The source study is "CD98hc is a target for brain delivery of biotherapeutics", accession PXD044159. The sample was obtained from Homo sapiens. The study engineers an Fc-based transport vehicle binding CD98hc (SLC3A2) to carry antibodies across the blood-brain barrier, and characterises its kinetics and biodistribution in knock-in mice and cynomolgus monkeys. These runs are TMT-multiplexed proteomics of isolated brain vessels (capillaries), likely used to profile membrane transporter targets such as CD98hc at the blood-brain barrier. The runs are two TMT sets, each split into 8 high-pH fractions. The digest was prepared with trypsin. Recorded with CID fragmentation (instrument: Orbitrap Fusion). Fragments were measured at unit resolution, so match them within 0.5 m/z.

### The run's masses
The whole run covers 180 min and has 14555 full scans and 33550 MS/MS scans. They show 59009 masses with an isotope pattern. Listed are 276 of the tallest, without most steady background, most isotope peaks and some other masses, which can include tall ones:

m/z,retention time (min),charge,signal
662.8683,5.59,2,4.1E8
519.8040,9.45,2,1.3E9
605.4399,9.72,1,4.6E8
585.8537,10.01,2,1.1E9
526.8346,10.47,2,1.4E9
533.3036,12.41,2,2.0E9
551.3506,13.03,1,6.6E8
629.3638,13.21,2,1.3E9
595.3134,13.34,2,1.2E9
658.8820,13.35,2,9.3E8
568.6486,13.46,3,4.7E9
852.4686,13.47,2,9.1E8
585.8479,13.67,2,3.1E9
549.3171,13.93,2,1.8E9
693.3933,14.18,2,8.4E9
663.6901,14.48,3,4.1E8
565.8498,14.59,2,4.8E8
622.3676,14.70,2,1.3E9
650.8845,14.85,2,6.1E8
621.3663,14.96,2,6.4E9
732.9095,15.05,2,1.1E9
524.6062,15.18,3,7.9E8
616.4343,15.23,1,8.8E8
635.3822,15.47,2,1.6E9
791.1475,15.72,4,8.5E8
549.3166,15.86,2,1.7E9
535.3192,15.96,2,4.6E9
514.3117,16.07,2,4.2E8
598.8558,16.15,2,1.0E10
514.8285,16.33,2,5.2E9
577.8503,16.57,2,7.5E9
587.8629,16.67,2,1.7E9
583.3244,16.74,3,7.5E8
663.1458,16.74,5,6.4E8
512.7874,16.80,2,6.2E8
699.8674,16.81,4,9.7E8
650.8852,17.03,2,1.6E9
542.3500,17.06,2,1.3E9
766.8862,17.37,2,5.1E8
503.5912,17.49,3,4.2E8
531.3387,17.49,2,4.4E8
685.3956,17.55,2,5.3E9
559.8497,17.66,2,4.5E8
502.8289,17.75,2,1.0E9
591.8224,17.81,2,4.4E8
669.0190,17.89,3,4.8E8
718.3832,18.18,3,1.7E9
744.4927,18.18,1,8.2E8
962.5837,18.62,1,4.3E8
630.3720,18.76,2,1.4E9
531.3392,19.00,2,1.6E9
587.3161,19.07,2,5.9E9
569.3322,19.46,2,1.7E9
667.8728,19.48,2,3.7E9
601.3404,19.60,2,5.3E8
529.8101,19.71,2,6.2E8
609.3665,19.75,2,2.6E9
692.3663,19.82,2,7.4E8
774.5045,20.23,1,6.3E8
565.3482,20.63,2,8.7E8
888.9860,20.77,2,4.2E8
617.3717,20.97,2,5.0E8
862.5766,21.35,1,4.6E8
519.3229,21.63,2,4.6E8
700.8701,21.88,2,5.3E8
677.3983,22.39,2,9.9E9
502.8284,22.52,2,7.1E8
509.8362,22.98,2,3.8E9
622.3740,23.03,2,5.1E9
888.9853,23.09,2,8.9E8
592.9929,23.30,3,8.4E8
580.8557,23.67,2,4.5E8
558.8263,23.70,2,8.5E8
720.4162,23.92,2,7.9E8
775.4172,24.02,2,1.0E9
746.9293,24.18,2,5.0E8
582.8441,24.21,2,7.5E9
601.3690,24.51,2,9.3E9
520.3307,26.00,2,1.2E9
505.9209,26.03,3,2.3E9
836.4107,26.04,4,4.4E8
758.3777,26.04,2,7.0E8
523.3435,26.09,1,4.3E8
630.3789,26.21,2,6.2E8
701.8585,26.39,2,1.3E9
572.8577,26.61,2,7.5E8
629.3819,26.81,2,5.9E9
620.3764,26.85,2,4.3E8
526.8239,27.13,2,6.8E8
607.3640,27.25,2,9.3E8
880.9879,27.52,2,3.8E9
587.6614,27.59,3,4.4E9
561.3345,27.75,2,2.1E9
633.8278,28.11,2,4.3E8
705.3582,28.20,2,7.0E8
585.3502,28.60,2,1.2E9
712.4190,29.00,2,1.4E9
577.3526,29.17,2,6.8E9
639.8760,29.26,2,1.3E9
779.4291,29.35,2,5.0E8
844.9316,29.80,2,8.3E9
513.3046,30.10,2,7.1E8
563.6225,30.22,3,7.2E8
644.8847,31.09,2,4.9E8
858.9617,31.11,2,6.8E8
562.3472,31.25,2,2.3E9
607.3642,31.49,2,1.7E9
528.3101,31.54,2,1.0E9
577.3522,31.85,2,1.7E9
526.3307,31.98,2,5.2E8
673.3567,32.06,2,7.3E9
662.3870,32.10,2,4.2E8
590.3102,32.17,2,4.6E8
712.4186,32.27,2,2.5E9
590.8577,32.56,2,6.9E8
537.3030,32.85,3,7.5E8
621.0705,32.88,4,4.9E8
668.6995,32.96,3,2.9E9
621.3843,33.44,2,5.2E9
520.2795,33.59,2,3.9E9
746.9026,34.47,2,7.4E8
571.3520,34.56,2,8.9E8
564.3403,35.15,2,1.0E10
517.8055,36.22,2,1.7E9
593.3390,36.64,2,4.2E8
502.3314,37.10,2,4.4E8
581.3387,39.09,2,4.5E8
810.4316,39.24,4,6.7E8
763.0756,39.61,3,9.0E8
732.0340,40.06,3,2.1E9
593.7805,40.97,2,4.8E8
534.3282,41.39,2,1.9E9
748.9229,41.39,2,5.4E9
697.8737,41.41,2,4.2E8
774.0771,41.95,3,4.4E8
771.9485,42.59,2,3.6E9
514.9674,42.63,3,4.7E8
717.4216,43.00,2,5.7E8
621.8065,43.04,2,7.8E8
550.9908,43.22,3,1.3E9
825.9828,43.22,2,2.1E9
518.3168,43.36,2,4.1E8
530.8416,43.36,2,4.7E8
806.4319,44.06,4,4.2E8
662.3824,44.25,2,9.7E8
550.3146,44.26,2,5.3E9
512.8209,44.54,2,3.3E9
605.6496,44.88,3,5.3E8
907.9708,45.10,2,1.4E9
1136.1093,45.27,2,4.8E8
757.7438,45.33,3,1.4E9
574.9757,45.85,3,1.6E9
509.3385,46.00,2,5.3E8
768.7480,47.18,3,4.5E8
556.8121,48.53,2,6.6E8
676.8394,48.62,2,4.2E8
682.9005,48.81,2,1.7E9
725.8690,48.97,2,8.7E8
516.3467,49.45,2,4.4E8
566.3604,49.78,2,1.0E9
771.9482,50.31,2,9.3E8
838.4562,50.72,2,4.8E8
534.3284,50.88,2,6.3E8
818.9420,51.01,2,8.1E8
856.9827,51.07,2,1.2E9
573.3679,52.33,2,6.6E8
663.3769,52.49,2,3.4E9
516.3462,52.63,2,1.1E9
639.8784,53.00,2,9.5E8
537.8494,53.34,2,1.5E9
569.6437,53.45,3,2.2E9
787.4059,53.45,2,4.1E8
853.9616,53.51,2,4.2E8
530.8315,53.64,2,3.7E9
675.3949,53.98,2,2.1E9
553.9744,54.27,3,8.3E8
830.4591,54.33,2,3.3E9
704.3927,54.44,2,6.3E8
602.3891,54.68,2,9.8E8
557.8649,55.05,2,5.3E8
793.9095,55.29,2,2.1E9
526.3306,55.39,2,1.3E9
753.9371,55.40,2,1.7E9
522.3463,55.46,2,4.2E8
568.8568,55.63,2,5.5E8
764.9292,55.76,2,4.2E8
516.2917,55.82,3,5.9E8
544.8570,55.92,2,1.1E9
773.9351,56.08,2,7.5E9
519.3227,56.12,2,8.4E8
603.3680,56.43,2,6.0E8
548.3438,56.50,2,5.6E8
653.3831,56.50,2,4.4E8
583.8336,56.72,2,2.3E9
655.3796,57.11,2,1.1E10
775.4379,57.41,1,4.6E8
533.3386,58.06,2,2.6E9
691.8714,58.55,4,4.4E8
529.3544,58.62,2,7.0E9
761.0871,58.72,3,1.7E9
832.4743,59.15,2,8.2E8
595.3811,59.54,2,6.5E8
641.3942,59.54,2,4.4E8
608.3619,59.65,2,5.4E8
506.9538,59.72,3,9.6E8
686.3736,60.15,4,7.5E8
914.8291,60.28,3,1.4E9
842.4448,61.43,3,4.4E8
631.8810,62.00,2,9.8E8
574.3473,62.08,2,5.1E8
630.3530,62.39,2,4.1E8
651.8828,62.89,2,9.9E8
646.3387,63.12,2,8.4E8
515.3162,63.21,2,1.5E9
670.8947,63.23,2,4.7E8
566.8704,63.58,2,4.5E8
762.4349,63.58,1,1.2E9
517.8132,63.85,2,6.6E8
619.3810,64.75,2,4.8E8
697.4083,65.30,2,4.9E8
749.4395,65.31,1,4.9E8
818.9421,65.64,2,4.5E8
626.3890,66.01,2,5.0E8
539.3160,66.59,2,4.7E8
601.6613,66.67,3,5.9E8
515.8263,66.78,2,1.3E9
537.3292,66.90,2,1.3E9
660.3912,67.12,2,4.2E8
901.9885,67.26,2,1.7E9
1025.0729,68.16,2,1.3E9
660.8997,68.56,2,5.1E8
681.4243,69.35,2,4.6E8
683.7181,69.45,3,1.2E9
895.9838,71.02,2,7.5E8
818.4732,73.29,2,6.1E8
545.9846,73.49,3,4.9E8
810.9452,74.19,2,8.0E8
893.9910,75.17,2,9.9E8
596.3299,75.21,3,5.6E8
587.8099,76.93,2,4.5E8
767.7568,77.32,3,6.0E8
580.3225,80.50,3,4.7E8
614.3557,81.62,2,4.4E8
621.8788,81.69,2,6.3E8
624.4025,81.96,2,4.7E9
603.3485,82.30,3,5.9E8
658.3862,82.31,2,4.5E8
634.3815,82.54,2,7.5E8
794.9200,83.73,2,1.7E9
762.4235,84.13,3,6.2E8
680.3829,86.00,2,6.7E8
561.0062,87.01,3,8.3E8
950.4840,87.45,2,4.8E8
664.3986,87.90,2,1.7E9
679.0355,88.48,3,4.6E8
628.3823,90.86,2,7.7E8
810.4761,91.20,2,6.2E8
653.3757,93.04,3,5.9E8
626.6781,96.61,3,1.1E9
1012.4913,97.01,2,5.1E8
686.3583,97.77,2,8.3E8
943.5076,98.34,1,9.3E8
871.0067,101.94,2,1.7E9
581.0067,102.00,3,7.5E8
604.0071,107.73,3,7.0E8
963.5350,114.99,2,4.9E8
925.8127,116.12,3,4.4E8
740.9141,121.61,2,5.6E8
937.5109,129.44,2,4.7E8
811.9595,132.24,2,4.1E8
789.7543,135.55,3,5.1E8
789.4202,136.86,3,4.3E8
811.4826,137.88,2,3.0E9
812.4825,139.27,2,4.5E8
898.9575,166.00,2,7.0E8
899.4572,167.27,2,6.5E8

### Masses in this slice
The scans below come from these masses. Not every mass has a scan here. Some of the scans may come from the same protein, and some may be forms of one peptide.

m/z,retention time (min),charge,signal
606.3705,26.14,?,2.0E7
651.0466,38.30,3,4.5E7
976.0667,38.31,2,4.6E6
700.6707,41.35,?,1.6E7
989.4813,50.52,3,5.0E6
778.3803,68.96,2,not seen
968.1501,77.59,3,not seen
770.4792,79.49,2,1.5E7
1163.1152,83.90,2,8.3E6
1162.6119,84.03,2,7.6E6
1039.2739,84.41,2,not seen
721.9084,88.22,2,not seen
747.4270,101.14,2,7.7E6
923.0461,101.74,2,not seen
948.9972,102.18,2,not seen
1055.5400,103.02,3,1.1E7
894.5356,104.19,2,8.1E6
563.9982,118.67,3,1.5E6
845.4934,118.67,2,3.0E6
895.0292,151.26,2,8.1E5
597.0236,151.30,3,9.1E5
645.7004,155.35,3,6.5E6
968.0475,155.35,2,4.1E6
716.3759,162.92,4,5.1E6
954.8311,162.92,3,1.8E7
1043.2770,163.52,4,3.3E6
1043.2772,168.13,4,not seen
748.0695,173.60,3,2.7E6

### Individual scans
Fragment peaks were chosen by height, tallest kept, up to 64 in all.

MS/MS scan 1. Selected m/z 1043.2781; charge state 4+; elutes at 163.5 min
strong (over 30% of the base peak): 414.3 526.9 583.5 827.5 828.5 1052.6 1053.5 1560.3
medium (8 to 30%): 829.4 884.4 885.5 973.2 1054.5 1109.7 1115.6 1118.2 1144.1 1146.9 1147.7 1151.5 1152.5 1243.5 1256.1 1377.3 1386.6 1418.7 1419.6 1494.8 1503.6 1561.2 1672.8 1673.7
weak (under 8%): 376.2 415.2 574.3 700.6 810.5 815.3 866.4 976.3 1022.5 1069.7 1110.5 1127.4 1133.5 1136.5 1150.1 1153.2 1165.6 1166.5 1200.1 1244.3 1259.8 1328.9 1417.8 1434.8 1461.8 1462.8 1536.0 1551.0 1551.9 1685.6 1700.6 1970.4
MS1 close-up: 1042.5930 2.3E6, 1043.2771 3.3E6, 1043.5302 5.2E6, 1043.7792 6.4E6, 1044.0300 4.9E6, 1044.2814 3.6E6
Best match: (+229.16)-TGDAGPVGPP(+15.99)GPP(+15.99)GPP(+15.99)GP(+15.99)PGPPSAGFDFSFLPQPPQEK(+229.16)
Confidence: unlikely, 15%
Not ruled out: (+229.16)-TGDAGPVGP(+15.99)PGPP(+15.99)GPP(+15.99)GPP(+15.99)GPPSAGFDFSFLPQPPQEK(+229.16) - unlikely, 15%
These differ only in where the modification sits.
From: Collagen alpha-1(I) chain (COL1A1, P02452), if the peptide is right
What each peak is for the first candidate: 376.2 y1, 827.5 y5, 1052.6 y7, 526.9 y7++, 1165.6 y8, 583.5 y8++, 1109.7 y18++, 1243.5 y21++, 1461.8 y26++, 574.3 b4, 884.4 b8, 1151.5 b11, 1418.7 b14, 1153.2 b24++, 1386.6 b28++, 1503.6 b30++, 1147.7 y8-H2O, 866.4 b8-H2O, 1133.5 b11-H2O, 1144.1 b24-H2O++, 1551.0 b31-H2O++, 414.3 y5++ or b7++, 828.5 y5 13C, 885.5 b8 13C, 1053.5 y7 13C, 1152.5 b11 13C, 1419.6 b14 13C

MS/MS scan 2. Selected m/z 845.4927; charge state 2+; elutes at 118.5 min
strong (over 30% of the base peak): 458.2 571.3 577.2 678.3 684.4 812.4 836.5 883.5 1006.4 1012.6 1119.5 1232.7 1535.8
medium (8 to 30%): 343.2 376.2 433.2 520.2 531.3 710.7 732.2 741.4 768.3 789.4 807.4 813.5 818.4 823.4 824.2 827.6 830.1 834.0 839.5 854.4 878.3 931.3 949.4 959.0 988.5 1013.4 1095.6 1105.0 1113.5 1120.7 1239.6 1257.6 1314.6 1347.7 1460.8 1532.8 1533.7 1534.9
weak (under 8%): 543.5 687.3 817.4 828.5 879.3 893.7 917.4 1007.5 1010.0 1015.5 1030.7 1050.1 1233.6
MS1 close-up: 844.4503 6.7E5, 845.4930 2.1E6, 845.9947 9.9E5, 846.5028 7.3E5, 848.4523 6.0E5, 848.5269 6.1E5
Best match: (+229.16)-LDILGAAETGSGK(+229.16)
Confidence: confident, 99%
From: ATP-dependent RNA helicase DDX24 (DDX24, Q9GZR7)
What each peak is: 376.2 y1, 433.2 y2, 520.2 y3, 577.2 y4, 678.3 y5, 807.4 y6, 878.3 y7, 949.4 y8, 1006.4 y9, 1119.5 y10, 1232.7 y11, 1347.7 y12, 343.2 b1, 458.2 b2, 571.3 b3, 684.4 b4, 741.4 b5, 812.4 b6, 883.5 b7, 1012.6 b8, 1113.5 b9, 1257.6 b11, 1314.6 b12, 789.4 y6-H2O, 931.3 y8-H2O, 988.5 y9-H2O, 1095.6 b9-H2O, 1239.6 b11-H2O, 543.5 a3, 836.5 precursor-H2O++, 813.5 b6 13C, 879.3 y7 13C, 1007.5 y9 13C, 1013.4 b8 13C, 1120.7 y10 13C, 1233.6 y11 13C

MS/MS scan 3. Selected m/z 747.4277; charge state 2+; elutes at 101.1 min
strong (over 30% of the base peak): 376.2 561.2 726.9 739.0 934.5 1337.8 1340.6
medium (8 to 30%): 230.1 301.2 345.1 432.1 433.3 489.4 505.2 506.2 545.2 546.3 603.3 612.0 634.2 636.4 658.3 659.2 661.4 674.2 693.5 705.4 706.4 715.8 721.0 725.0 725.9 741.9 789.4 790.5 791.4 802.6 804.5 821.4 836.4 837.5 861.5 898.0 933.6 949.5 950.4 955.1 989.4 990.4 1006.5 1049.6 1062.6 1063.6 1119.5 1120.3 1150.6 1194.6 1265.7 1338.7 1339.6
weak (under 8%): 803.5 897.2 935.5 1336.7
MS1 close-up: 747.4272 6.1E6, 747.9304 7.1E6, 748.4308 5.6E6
Best match: (+229.16)-AMLIMAEEK(+229.16)
Confidence: confident, 99%
From: Trifunctional enzyme subunit beta, mitochondrial (HADHB, P55084)
What each peak is: 376.2 y1, 505.2 y2, 634.2 y3, 705.4 y4, 836.4 y5, 949.5 y6, 1062.6 y7, 301.2 b1, 432.1 b2, 545.2 b3, 658.3 b4, 789.4 b5, 989.4 b7, 706.4 y4 13C

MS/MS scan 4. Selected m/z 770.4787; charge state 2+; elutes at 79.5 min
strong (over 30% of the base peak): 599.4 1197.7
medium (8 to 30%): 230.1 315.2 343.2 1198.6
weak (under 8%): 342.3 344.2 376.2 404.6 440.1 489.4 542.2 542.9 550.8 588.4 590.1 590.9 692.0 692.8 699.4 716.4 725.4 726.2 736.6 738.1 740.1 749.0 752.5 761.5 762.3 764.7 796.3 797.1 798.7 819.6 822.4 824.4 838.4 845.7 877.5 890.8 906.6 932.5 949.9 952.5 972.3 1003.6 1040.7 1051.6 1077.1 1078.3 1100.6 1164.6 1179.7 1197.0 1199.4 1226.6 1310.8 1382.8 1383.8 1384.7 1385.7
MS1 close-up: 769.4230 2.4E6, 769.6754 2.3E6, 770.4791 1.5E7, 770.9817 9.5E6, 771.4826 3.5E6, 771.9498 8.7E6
Best match: (+229.16)-LPPASEQVIK(+229.16)
Confidence: confident, 99%
From: Protein MTSS 2 (MTSS2, Q765P7)
What each peak is: 376.2 y1, 489.4 y2, 588.4 y3, 716.4 y4, 932.5 y6, 1003.6 y7, 1100.6 y8, 550.8 y8++, 1197.7 y9, 599.4 y9++, 343.2 b1, 824.4 b6, 952.5 b7, 1051.6 b8, 1164.6 b9, 699.4 y4-NH3, 1179.7 y9-H2O, 315.2 a1, 761.5 precursor-H2O++, 1198.6 y9 13C

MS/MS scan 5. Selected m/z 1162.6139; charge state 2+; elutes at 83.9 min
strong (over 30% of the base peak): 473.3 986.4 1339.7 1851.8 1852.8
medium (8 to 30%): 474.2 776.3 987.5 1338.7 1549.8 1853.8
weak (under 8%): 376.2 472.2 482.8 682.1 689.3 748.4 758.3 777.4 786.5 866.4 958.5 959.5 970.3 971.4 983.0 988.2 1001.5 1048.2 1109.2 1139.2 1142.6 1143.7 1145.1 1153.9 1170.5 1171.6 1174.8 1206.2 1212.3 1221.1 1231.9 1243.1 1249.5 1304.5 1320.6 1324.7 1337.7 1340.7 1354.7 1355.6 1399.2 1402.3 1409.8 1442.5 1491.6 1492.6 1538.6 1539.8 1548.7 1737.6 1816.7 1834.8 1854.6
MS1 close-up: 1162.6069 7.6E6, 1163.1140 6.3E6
Best match: (+229.16)-MGPSSSPIPSPSPSPTDPK(+229.16)
Confidence: confident, 99%
From: Protein kinase C gamma type (PRKCG, P05129)
What each peak is: 376.2 y1, 473.3 y2, 786.5 y5, 970.3 y7, 1338.7 y11, 1548.7 y13, 776.3 b6, 986.4 b8, 1170.5 b10, 1354.7 b12, 1538.6 b14, 1851.8 b17, 1320.6 y11-H2O, 758.3 b6-H2O, 1249.5 b11-H2O, 1834.8 b17-NH3, 748.4 a6, 958.5 a8, 1142.6 a10, 474.2 y2 13C, 777.4 b6 13C, 971.4 y7 13C, 987.5 b8 13C, 1355.6 b12 13C, 1539.8 b14 13C

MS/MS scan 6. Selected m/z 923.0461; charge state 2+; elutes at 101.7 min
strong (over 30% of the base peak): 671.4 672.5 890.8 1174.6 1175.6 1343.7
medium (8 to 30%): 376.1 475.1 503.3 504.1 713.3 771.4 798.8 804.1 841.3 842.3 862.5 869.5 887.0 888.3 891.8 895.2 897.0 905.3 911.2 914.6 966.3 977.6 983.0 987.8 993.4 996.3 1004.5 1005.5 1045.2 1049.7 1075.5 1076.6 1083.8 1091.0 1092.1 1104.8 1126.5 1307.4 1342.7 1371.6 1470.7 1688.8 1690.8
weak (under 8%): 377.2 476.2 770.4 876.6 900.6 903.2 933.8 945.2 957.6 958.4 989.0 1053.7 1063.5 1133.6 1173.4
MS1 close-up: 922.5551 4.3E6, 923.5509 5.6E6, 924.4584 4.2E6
Best match: (+229.16)-GSEPIQYAVPVVK(+229.16)
Confidence: confident, 99%
From: Unconventional myosin-Ic (MYO1C, O00159)
What each peak is: 376.1 y1, 671.4 y4, 770.4 y5, 1342.7 y10, 503.3 b3, 713.3 b5, 1075.5 b8, 1174.6 b9, 475.1 a3 or y2, 841.3 b6 or y6, 1004.5 y7 or b7, 1076.6 b8 13C

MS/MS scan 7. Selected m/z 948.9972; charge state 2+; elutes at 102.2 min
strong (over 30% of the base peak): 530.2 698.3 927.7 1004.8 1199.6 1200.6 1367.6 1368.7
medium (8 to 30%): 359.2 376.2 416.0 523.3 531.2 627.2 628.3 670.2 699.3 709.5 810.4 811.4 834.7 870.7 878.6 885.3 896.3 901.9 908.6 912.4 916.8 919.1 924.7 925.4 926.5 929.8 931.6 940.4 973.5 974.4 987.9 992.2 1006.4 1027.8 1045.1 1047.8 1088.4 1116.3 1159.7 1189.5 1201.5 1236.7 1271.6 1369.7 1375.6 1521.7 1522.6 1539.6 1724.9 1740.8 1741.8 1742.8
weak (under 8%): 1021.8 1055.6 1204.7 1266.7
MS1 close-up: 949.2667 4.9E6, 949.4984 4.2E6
Best match: (+229.16)-EGNPAPEYTWFK(+229.16)
Confidence: confident, 99%
From: Junctional adhesion molecule B (JAM2, P57087)
What each peak is: 376.2 y1, 523.3 y2, 709.5 y3, 810.4 y4, 973.5 y5, 1199.6 y7, 1367.6 y9, 359.2 b1, 416.0 b2, 530.2 b3, 627.2 b4, 698.3 b5, 1521.7 b11, 670.2 a5, 531.2 b3 13C

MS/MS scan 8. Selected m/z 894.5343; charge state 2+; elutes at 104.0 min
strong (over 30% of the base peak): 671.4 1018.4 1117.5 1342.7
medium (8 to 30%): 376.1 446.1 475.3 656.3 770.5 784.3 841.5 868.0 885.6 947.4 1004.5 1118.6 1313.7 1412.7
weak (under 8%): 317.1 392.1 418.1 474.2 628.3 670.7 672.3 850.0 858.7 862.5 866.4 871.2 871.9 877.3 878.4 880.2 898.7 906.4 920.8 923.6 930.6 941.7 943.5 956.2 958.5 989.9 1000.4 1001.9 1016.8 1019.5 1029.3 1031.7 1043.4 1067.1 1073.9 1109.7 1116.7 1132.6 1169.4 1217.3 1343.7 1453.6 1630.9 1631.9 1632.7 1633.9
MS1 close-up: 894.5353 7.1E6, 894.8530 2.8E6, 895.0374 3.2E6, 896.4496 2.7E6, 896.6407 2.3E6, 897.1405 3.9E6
Against scan 6, this peptide measures about 57.02 Da lighter. The peaks in common include scan 6's y1, y4, y5 and y10. Moved by the same mass: that scan's b3 to 446.1 (b2 here), b5 to 656.3 (b4 here), b8 to 1018.4 (b7 here), b9 to 1117.5 (b8 here).
Best match: (+229.16)-SEPIQYAVPVVK(+229.16)
Confidence: confident, 99%
From: Unconventional myosin-Ic (MYO1C, O00159)
What each peak is: 376.1 y1, 475.3 y2, 671.4 y4, 770.5 y5, 841.5 y6, 1004.5 y7, 1132.6 y8, 1342.7 y10, 317.1 b1, 446.1 b2, 656.3 b4, 784.3 b5, 947.4 b6, 1018.4 b7, 1117.5 b8, 1313.7 b10, 1412.7 b11, 1000.4 b7-H2O, 418.1 a2, 628.3 a4, 885.6 precursor-H2O++, 672.3 y4 13C, 1019.5 b7 13C, 1118.6 b8 13C, 1343.7 y10 13C

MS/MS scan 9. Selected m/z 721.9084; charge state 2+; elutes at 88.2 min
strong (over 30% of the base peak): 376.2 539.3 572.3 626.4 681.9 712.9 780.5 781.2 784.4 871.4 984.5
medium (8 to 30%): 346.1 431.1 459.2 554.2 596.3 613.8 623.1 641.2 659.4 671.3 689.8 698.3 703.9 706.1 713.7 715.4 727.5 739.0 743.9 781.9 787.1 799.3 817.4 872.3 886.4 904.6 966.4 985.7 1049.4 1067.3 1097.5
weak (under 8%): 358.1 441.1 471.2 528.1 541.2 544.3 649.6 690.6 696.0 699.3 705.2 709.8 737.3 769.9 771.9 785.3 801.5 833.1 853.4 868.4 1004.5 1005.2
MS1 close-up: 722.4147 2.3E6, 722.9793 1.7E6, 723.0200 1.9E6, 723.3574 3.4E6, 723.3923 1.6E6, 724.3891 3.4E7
Best match: TPFLLSGTSYK(+229.16)
Confidence: confident, 99%
From: Trifunctional enzyme subunit beta, mitochondrial (HADHB, P55084)
What each peak is: 376.2 y1, 539.3 y2, 626.4 y3, 727.5 y4, 784.4 y5, 871.4 y6, 984.5 y7, 1097.5 y8, 623.1 y9++, 671.3 y10++, 346.1 b3, 459.2 b4, 572.3 b5, 659.4 b6, 817.4 b8, 1067.3 b10, 358.1 y1-H2O, 853.4 y6-H2O, 441.1 b4-H2O, 554.2 b5-H2O, 641.2 b6-H2O, 698.3 b7-H2O, 799.3 b8-H2O, 886.4 b9-H2O, 1049.4 b10-H2O, 544.3 a5, 712.9 precursor-H2O++, 699.3 b7-H2O 13C, 785.3 y5 13C, 872.3 y6 13C, 985.7 y7 13C

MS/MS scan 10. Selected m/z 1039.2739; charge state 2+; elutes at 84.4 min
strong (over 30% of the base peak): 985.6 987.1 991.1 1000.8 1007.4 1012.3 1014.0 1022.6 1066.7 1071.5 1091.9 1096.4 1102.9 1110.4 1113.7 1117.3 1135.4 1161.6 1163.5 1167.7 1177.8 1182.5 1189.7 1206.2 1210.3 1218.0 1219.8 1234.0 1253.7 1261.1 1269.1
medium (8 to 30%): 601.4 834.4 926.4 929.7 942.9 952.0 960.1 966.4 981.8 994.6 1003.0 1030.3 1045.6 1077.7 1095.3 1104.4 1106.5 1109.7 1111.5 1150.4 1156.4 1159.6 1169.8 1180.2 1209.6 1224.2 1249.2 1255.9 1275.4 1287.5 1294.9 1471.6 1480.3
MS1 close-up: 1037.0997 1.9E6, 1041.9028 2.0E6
Best match: none found

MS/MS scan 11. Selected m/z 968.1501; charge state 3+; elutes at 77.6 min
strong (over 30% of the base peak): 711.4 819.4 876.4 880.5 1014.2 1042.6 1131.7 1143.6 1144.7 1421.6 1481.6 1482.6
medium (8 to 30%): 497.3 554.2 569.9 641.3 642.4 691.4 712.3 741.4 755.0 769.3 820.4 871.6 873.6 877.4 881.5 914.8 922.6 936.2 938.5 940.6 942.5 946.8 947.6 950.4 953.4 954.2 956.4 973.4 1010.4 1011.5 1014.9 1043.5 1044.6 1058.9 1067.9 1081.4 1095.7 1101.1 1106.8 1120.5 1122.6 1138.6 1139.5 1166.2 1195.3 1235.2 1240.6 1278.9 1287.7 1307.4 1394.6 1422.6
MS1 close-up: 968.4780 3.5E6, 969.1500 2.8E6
Best match: (+229.16)-GFSGLQGPP(+15.99)GPPGSPGEQGPSGASGPAGPR
Confidence: likely, 70%
From: Collagen alpha-1(I) chain (COL1A1, P02452), if the peptide is right
What each peak is: 497.3 y5, 554.2 y6, 641.3 y7, 712.3 y8, 769.3 y9, 953.4 y11, 1010.4 y12, 1138.6 y13, 569.9 y13++, 1421.6 y16, 711.4 y16++, 755.0 y17++, 880.5 y20++, 1014.2 y23++, 1042.6 y24++, 1235.2 y28++, 691.4 b5, 819.4 b6, 876.4 b7, 973.4 b8, 1143.6 b10, 1240.6 b11, 1394.6 b13, 1481.6 b14, 1131.7 b23++, 1287.7 b27++, 1120.5 y13-H2O, 1014.9 b20-H2O++, 1122.6 b23-H2O++, 1166.2 b24-H2O++, 956.4 b8-NH3 or y22-H2O++, 642.4 y7 13C, 820.4 b6 13C, 877.4 b7 13C, 1011.5 y12 13C, 1139.5 y13 13C, 1144.7 b10 13C, 1422.6 y16 13C, 1482.6 b14 13C

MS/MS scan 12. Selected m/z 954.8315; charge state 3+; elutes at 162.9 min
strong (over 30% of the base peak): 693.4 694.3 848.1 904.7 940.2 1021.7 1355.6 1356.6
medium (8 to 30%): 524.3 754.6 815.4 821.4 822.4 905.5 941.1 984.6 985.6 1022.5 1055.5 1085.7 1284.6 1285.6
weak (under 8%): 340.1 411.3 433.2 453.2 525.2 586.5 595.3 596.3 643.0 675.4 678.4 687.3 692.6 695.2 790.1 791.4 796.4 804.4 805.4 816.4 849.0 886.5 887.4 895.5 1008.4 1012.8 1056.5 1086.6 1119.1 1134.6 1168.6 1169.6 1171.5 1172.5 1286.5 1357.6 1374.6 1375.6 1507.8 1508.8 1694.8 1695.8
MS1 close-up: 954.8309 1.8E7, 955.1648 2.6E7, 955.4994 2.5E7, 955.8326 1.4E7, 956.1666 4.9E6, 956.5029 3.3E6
Best match: (+229.16)-TFC(+57.02)GTPDYIAPEIIAYQPYGK(+229.16)
Confidence: confident, 99%
From: Protein kinase C gamma type (PRKCG, P05129) (or a close relative)
What each peak is: 433.2 y2, 596.3 y3, 693.4 y4, 821.4 y5, 411.3 y5++, 984.6 y6, 1055.5 y7, 1168.6 y8, 1507.8 y11, 754.6 y11++, 790.1 y12++, 796.4 b5, 1008.4 b7, 1171.5 b8, 1284.6 b9, 1355.6 b10, 678.4 b10++, 791.4 b12++, 1694.8 b13, 848.1 b13++, 904.7 b14++, 940.2 b15++, 1021.7 b16++, 1085.7 b17++, 675.4 y4-H2O, 804.4 y5-NH3, 895.5 b14-H2O++, 694.3 y4 13C, 805.4 y5-NH3 13C, 822.4 y5 13C, 1056.5 y7 13C, 1169.6 y8 13C, 1172.5 b8 13C, 1285.6 b9 13C, 1356.6 b10 13C, 1508.8 y11 13C, 1695.8 b13 13C

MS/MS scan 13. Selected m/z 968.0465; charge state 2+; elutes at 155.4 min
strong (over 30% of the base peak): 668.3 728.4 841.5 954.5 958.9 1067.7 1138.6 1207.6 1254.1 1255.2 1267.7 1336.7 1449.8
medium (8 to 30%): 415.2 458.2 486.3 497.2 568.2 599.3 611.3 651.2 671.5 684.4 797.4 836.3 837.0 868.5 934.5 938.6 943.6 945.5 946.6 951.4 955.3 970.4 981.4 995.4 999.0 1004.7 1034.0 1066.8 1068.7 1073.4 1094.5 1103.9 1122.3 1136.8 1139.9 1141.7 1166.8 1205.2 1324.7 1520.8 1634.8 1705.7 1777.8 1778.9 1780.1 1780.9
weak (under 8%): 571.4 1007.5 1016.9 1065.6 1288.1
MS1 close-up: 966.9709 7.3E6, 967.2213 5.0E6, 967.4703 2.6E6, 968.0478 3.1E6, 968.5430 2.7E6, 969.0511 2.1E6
Best match: (+229.16)-AGGALELLLAEGPGPAGGR
Confidence: confident, 99%
From: Meteorin (METRN, Q9UJH8)
What each peak is: 611.3 y7, 668.3 y8, 797.4 y9, 868.5 y10, 981.4 y11, 1094.5 y12, 1207.6 y13, 1336.7 y14, 1449.8 y15, 1520.8 y16, 1634.8 y18, 415.2 b3, 486.3 b4, 599.3 b5, 728.4 b6, 841.5 b7, 954.5 b8, 1067.7 b9, 1138.6 b10, 1267.7 b11, 1324.7 b12, 497.2 y6-NH3, 651.2 y8-NH3, 458.2 a4, 571.4 a5, 958.9 precursor-H2O++, 955.3 b8 13C, 1068.7 b9 13C

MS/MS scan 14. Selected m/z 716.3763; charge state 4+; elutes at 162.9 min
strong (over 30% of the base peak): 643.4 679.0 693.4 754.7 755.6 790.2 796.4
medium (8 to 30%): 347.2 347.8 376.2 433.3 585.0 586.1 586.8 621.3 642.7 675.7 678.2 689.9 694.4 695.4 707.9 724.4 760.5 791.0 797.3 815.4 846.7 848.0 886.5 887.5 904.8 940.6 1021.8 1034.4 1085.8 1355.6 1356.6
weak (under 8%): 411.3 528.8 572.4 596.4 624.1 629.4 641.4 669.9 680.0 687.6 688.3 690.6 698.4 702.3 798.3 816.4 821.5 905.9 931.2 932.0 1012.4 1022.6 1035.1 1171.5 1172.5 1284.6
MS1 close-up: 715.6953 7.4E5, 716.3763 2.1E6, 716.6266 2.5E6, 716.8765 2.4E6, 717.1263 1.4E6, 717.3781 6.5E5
The same neutral mass as scan 12, at another charge and at about the same time. Recurring here: scan 12's b17++, y2, y3, y4, y5, y5++, y11++ and y12++.
Best match: (+229.16)-TFC(+57.02)GTPDYIAPEIIAYQPYGK(+229.16)
Confidence: confident, 99%
From: Protein kinase C gamma type (PRKCG, P05129) (or a close relative)
What each peak is: 376.2 y1, 433.3 y2, 596.4 y3, 693.4 y4, 347.2 y4++, 821.5 y5, 411.3 y5++, 585.0 y8++, 641.4 y9++, 754.7 y11++, 790.2 y12++, 846.7 y13++, 1034.4 y16++, 796.4 b5, 1171.5 b8, 1284.6 b9, 1355.6 b10, 678.2 b10++, 904.8 b14++, 1021.8 b16++, 1085.8 b17++, 931.2 b15-H2O++, 694.4 y4 13C, 797.3 b5 13C, 1172.5 b8 13C

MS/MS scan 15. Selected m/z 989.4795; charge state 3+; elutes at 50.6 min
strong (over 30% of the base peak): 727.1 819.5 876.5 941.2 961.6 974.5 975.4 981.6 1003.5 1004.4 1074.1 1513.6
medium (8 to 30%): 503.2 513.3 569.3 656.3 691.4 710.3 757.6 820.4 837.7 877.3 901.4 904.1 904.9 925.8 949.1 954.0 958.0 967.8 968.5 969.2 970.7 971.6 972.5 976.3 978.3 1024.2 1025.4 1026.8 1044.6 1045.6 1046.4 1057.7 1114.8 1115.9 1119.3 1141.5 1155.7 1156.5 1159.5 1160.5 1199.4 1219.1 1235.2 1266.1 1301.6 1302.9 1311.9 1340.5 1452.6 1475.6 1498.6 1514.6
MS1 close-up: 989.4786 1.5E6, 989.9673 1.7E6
Best match: (+229.16)-GFSGLQGP(+15.99)P(+15.99)GPP(+15.99)GSP(+15.99)GEQGPSGASGPAGP(+15.99)R
Confidence: unlikely, 20%
Not ruled out: (+229.16)-GFSGLQGP(+15.99)P(+15.99)GPP(+15.99)GSP(+15.99)GEQGPSGASGP(+15.99)AGPR - unlikely, 15%
These differ only in where the modification sits.
From: Collagen alpha-1(I) chain (COL1A1, P02452), if the peptide is right
What each peak is for the first candidate: 513.3 y5, 727.1 y16++, 691.4 b5, 819.5 b6, 876.5 b7, 1159.5 b10, 1513.6 b14, 1155.7 b23++, 1199.4 b24++, 1311.9 b27++, 710.3 y8-H2O, 503.2 b3-H2O, 820.4 b6 13C, 877.3 b7 13C, 1160.5 b10 13C, 1514.6 b14 13C

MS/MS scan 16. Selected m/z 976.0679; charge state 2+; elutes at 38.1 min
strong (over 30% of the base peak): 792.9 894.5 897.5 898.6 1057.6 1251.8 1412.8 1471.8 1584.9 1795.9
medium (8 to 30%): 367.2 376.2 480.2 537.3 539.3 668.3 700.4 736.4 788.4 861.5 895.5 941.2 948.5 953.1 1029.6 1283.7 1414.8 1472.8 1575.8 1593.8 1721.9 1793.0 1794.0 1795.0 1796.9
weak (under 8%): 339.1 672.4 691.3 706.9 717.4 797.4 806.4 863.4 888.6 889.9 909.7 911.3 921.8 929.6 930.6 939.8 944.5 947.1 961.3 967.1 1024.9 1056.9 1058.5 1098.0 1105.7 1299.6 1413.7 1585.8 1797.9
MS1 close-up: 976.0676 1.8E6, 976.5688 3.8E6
Best match: (+229.16)-HLGYK(+229.16)PEEYK(+229.16)
Confidence: confident, 99%
From: Unconventional myosin-Ic (MYO1C, O00159)
What each peak is: 376.2 y1, 539.3 y2, 668.3 y3, 797.4 y4, 894.5 y5, 1251.8 y6, 1414.8 y7, 1471.8 y8, 736.4 y8++, 1584.9 y9, 792.9 y9++, 367.2 b1, 480.2 b2, 537.3 b3, 700.4 b4, 1057.6 b5, 1283.7 b7, 1412.8 b8, 706.9 b8++, 1575.8 b9, 788.4 b9++, 339.1 a1, 672.4 a4, 1029.6 a5, 967.1 precursor-H2O++, 895.5 y5 13C, 1058.5 b5 13C, 1413.7 b8 13C, 1472.8 y8 13C, 1585.8 y9 13C

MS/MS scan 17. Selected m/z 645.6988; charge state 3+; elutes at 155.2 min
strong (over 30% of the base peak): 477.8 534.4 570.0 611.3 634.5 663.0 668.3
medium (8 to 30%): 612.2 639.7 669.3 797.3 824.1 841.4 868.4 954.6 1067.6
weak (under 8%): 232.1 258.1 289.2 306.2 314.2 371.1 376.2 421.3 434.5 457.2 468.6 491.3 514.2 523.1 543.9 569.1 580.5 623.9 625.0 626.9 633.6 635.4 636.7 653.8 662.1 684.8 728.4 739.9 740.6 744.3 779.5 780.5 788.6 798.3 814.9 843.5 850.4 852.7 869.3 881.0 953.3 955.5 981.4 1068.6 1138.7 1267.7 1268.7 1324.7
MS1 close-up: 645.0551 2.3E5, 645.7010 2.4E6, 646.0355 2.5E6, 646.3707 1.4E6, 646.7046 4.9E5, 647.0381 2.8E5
The same neutral mass as scan 13, in a different charge state and at about the same time. Recurring here: scan 13's b10, b11, b12, y7, y8, y9, y10 and y11.
Best match: (+229.16)-AGGALELLLAEGPGPAGGR
Confidence: confident, 99%
From: Meteorin (METRN, Q9UJH8)
What each peak is: 232.1 y2, 289.2 y3, 457.2 y5, 514.2 y6, 611.3 y7, 668.3 y8, 797.3 y9, 868.4 y10, 981.4 y11, 491.3 y11++, 728.4 b6, 841.4 b7, 954.6 b8, 477.8 b8++, 1067.6 b9, 534.4 b9++, 1138.7 b10, 570.0 b10++, 1267.7 b11, 634.5 b11++, 1324.7 b12, 663.0 b12++, 739.9 b14++, 824.1 b16++, 881.0 b18++, 653.8 b12-H2O++, 814.9 b16-H2O++, 639.7 precursor-H2O+++, 612.2 y7 13C, 669.3 y8 13C, 798.3 y9 13C, 869.3 y10 13C, 955.5 b8 13C, 1068.6 b9 13C, 1268.7 b11 13C

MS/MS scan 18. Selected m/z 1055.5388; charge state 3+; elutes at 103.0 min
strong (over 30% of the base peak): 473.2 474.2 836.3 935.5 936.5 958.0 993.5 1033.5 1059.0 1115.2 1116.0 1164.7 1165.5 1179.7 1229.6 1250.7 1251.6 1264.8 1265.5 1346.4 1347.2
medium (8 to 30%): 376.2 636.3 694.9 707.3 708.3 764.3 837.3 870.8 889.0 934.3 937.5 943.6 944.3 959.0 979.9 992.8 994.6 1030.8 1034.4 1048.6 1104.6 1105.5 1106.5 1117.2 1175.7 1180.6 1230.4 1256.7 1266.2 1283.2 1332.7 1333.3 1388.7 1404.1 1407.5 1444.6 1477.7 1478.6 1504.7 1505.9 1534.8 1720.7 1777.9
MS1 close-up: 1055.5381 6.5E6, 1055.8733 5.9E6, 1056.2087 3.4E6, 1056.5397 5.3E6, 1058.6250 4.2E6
Best match: (+229.16)-EGGQYGLVAAC(+57.02)AAGGQ(+0.98)GHAMIVEAYPK(+229.16)
Confidence: probable, 85%
From: Trifunctional enzyme subunit beta, mitochondrial (HADHB, P55084)
What each peak is: 376.2 y1, 636.3 y3, 707.3 y4, 836.3 y5, 935.5 y6, 1048.6 y7, 1179.7 y8, 1250.7 y9, 1444.6 y11, 1404.1 y26++, 764.3 b5, 934.3 b7, 1033.5 b8, 1104.6 b9, 1175.7 b10, 1477.7 b13, 1534.8 b14, 1720.7 b16, 1777.9 b17, 958.0 b18++, 993.5 b19++, 1059.0 b20++, 1165.5 b22++, 1229.6 b23++, 1264.8 b24++, 1388.7 b12-H2O, 473.2 y2 or b3, 1346.4 b25++ or y24++, 708.3 y4 13C, 837.3 y5 13C, 936.5 y6 13C, 1034.4 b8 13C, 1180.6 y8 13C, 1478.6 b13 13C

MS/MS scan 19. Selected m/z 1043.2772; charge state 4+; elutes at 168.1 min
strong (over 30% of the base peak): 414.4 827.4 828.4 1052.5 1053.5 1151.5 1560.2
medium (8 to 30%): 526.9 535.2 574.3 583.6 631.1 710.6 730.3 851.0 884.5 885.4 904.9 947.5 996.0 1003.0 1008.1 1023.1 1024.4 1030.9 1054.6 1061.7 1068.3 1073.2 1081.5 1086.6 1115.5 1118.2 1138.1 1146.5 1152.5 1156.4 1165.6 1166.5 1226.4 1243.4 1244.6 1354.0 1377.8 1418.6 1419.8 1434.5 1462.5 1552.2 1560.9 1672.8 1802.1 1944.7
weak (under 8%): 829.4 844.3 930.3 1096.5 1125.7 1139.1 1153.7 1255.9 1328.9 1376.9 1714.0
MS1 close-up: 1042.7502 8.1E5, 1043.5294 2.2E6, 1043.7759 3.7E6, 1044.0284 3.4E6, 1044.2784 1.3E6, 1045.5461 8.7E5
Best match: no reliable match

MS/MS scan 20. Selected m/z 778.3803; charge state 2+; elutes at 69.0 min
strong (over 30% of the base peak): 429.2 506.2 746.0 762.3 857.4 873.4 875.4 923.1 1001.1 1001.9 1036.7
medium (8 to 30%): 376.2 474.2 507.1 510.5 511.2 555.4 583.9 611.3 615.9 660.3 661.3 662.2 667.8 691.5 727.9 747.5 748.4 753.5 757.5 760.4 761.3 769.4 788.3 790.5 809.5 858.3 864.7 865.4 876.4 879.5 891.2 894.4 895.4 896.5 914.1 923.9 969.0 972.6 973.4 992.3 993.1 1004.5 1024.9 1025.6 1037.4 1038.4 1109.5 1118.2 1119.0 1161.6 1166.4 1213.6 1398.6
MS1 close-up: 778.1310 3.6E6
Best match: not identified

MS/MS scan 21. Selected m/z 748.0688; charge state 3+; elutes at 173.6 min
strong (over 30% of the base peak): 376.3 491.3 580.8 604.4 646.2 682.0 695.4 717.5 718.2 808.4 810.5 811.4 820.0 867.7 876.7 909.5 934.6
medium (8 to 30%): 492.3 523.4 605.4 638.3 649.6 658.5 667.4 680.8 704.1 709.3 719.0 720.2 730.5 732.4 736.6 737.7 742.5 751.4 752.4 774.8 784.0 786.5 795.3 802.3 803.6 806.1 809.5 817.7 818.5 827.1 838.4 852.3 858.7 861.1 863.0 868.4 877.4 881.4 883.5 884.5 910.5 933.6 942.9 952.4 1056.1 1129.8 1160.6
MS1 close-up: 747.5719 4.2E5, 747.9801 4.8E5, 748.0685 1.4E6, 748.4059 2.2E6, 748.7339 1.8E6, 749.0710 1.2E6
Best match: LLHYAGEVTYSVTGFLDK(+229.16)
Confidence: confident, 99%
From: Unconventional myosin-Ic (MYO1C, O00159)
What each peak is: 376.3 y1, 491.3 y2, 604.4 y3, 751.4 y4, 808.4 y5, 909.5 y6, 858.7 y14++, 883.5 b8, 667.4 b12++, 718.2 b13++, 820.0 b15++, 876.7 b16++, 658.5 b12-H2O++, 492.3 y2 13C, 605.4 y3 13C, 809.5 y5 13C, 884.5 b8 13C, 910.5 y6 13C

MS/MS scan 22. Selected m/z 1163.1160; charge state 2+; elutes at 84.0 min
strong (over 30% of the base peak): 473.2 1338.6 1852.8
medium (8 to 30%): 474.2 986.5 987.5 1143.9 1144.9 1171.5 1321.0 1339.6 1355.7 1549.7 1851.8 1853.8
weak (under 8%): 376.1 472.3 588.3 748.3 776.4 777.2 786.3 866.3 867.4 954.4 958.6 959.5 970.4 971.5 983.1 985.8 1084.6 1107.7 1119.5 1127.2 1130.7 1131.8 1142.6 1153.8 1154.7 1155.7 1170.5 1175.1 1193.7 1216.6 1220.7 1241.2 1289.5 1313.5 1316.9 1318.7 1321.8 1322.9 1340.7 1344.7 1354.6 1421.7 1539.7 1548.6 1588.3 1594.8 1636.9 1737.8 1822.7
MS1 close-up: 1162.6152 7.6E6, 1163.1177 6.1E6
Best match: (+229.16)-MGPSSSPIPSPSPSPTDPK(+229.16) isolated at M+1
Confidence: confident, 99%
From: Protein kinase C gamma type (PRKCG, P05129)
What each peak is: 376.1 y1, 473.2 y2, 588.3 y3, 786.3 y5, 970.4 y7, 1338.6 y11, 776.4 b6, 986.5 b8, 1170.5 b10, 1354.6 b12, 1851.8 b17, 748.3 a6, 1142.6 a10, 474.2 y2 13C, 777.2 b6 13C, 1339.6 y11 13C

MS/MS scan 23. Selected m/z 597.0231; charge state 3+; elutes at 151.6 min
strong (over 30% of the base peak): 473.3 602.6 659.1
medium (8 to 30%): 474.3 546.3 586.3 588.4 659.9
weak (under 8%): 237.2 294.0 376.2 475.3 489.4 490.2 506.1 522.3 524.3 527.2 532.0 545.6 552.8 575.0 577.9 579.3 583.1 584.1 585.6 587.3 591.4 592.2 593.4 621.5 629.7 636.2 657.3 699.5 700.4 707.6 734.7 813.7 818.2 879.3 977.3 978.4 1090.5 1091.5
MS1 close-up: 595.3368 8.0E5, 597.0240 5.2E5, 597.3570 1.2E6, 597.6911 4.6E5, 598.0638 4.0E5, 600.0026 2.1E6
Best match: (+229.16)-GDDITM(+15.99)VLILPK(+229.16)
Confidence: probable, 90%
From: Antithrombin-III (SERPINC1, P41361, Bos taurus), a common contaminant
What each peak is: 473.3 y2, 586.3 y3, 294.0 y3++, 699.5 y4, 546.3 b8++, 602.6 b9++, 659.1 b10++, 707.6 b11++, 591.4 precursor-H2O+++, 474.3 y2 13C, 587.3 y3 13C, 700.4 y4 13C

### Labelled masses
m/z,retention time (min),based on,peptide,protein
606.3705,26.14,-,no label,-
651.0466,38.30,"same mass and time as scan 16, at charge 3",(+229.16)-HLGYK(+229.16)PEEYK(+229.16),MYO1C
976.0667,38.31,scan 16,(+229.16)-HLGYK(+229.16)PEEYK(+229.16),MYO1C
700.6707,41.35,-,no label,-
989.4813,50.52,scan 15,(+229.16)-GFSGLQGP(+15.99)P(+15.99)GPP(+15.99)GSP(+15.99)GEQGPSGASGPAGP(+15.99)R (only a guess),"COL1A1, if the peptide is right"
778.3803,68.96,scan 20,no label,-
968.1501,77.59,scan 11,(+229.16)-GFSGLQGPP(+15.99)GPPGSPGEQGPSGASGPAGPR (uncertain),"COL1A1, if the peptide is right"
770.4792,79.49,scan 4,(+229.16)-LPPASEQVIK(+229.16),MTSS2
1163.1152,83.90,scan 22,(+229.16)-MGPSSSPIPSPSPSPTDPK(+229.16) isolated at M+1,PRKCG
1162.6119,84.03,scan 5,(+229.16)-MGPSSSPIPSPSPSPTDPK(+229.16),PRKCG
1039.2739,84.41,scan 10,no label,-
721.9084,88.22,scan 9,TPFLLSGTSYK(+229.16),HADHB
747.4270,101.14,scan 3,(+229.16)-AMLIMAEEK(+229.16),HADHB
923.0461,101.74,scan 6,(+229.16)-GSEPIQYAVPVVK(+229.16),MYO1C
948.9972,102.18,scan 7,(+229.16)-EGNPAPEYTWFK(+229.16),JAM2
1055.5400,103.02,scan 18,(+229.16)-EGGQYGLVAAC(+57.02)AAGGQ(+0.98)GHAMIVEAYPK(+229.16),HADHB
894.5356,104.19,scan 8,(+229.16)-SEPIQYAVPVVK(+229.16),MYO1C
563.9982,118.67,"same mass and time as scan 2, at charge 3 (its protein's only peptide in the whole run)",(+229.16)-LDILGAAETGSGK(+229.16),DDX24 (rests on one peptide)
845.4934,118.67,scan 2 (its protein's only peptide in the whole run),(+229.16)-LDILGAAETGSGK(+229.16),DDX24 (rests on one peptide)
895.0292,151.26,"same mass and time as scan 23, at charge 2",(+229.16)-GDDITM(+15.99)VLILPK(+229.16),"SERPINC1 of Bos taurus, a contaminant"
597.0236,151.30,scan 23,(+229.16)-GDDITM(+15.99)VLILPK(+229.16),"SERPINC1 of Bos taurus, a contaminant"
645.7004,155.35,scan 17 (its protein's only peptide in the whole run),(+229.16)-AGGALELLLAEGPGPAGGR,METRN (rests on one peptide)
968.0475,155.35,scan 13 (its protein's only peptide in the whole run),(+229.16)-AGGALELLLAEGPGPAGGR,METRN (rests on one peptide)
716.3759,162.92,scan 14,(+229.16)-TFC(+57.02)GTPDYIAPEIIAYQPYGK(+229.16),PRKCG (or a close relative)
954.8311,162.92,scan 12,(+229.16)-TFC(+57.02)GTPDYIAPEIIAYQPYGK(+229.16),PRKCG (or a close relative)
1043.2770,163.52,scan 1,(+229.16)-TGDAGPVGPP(+15.99)GPP(+15.99)GPP(+15.99)GP(+15.99)PGPPSAGFDFSFLPQPPQEK(+229.16) (only a guess),"COL1A1, if the peptide is right"
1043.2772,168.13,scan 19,no label,-
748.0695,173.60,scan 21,LLHYAGEVTYSVTGFLDK(+229.16),MYO1C

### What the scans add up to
- Scans 3, 9 and 18: 3 peptides of Trifunctional enzyme subunit beta, mitochondrial (HADHB, P55084). These scans cover residues 62-72, 317-325 and 448-474 of its 474 residues.
- Scans 5, 12, 14 and 22: 2 peptides of Protein kinase C gamma type (PRKCG, P05129). These scans cover residues 317-335 and 514-534 of its 697 residues. 1 of the peptides could also come from a close relative.
- Scans 6, 8, 16 and 21: 4 peptides of Unconventional myosin-Ic (MYO1C, O00159). These scans cover residues 544-561, 700-709 and 915-927 of its 1063 residues.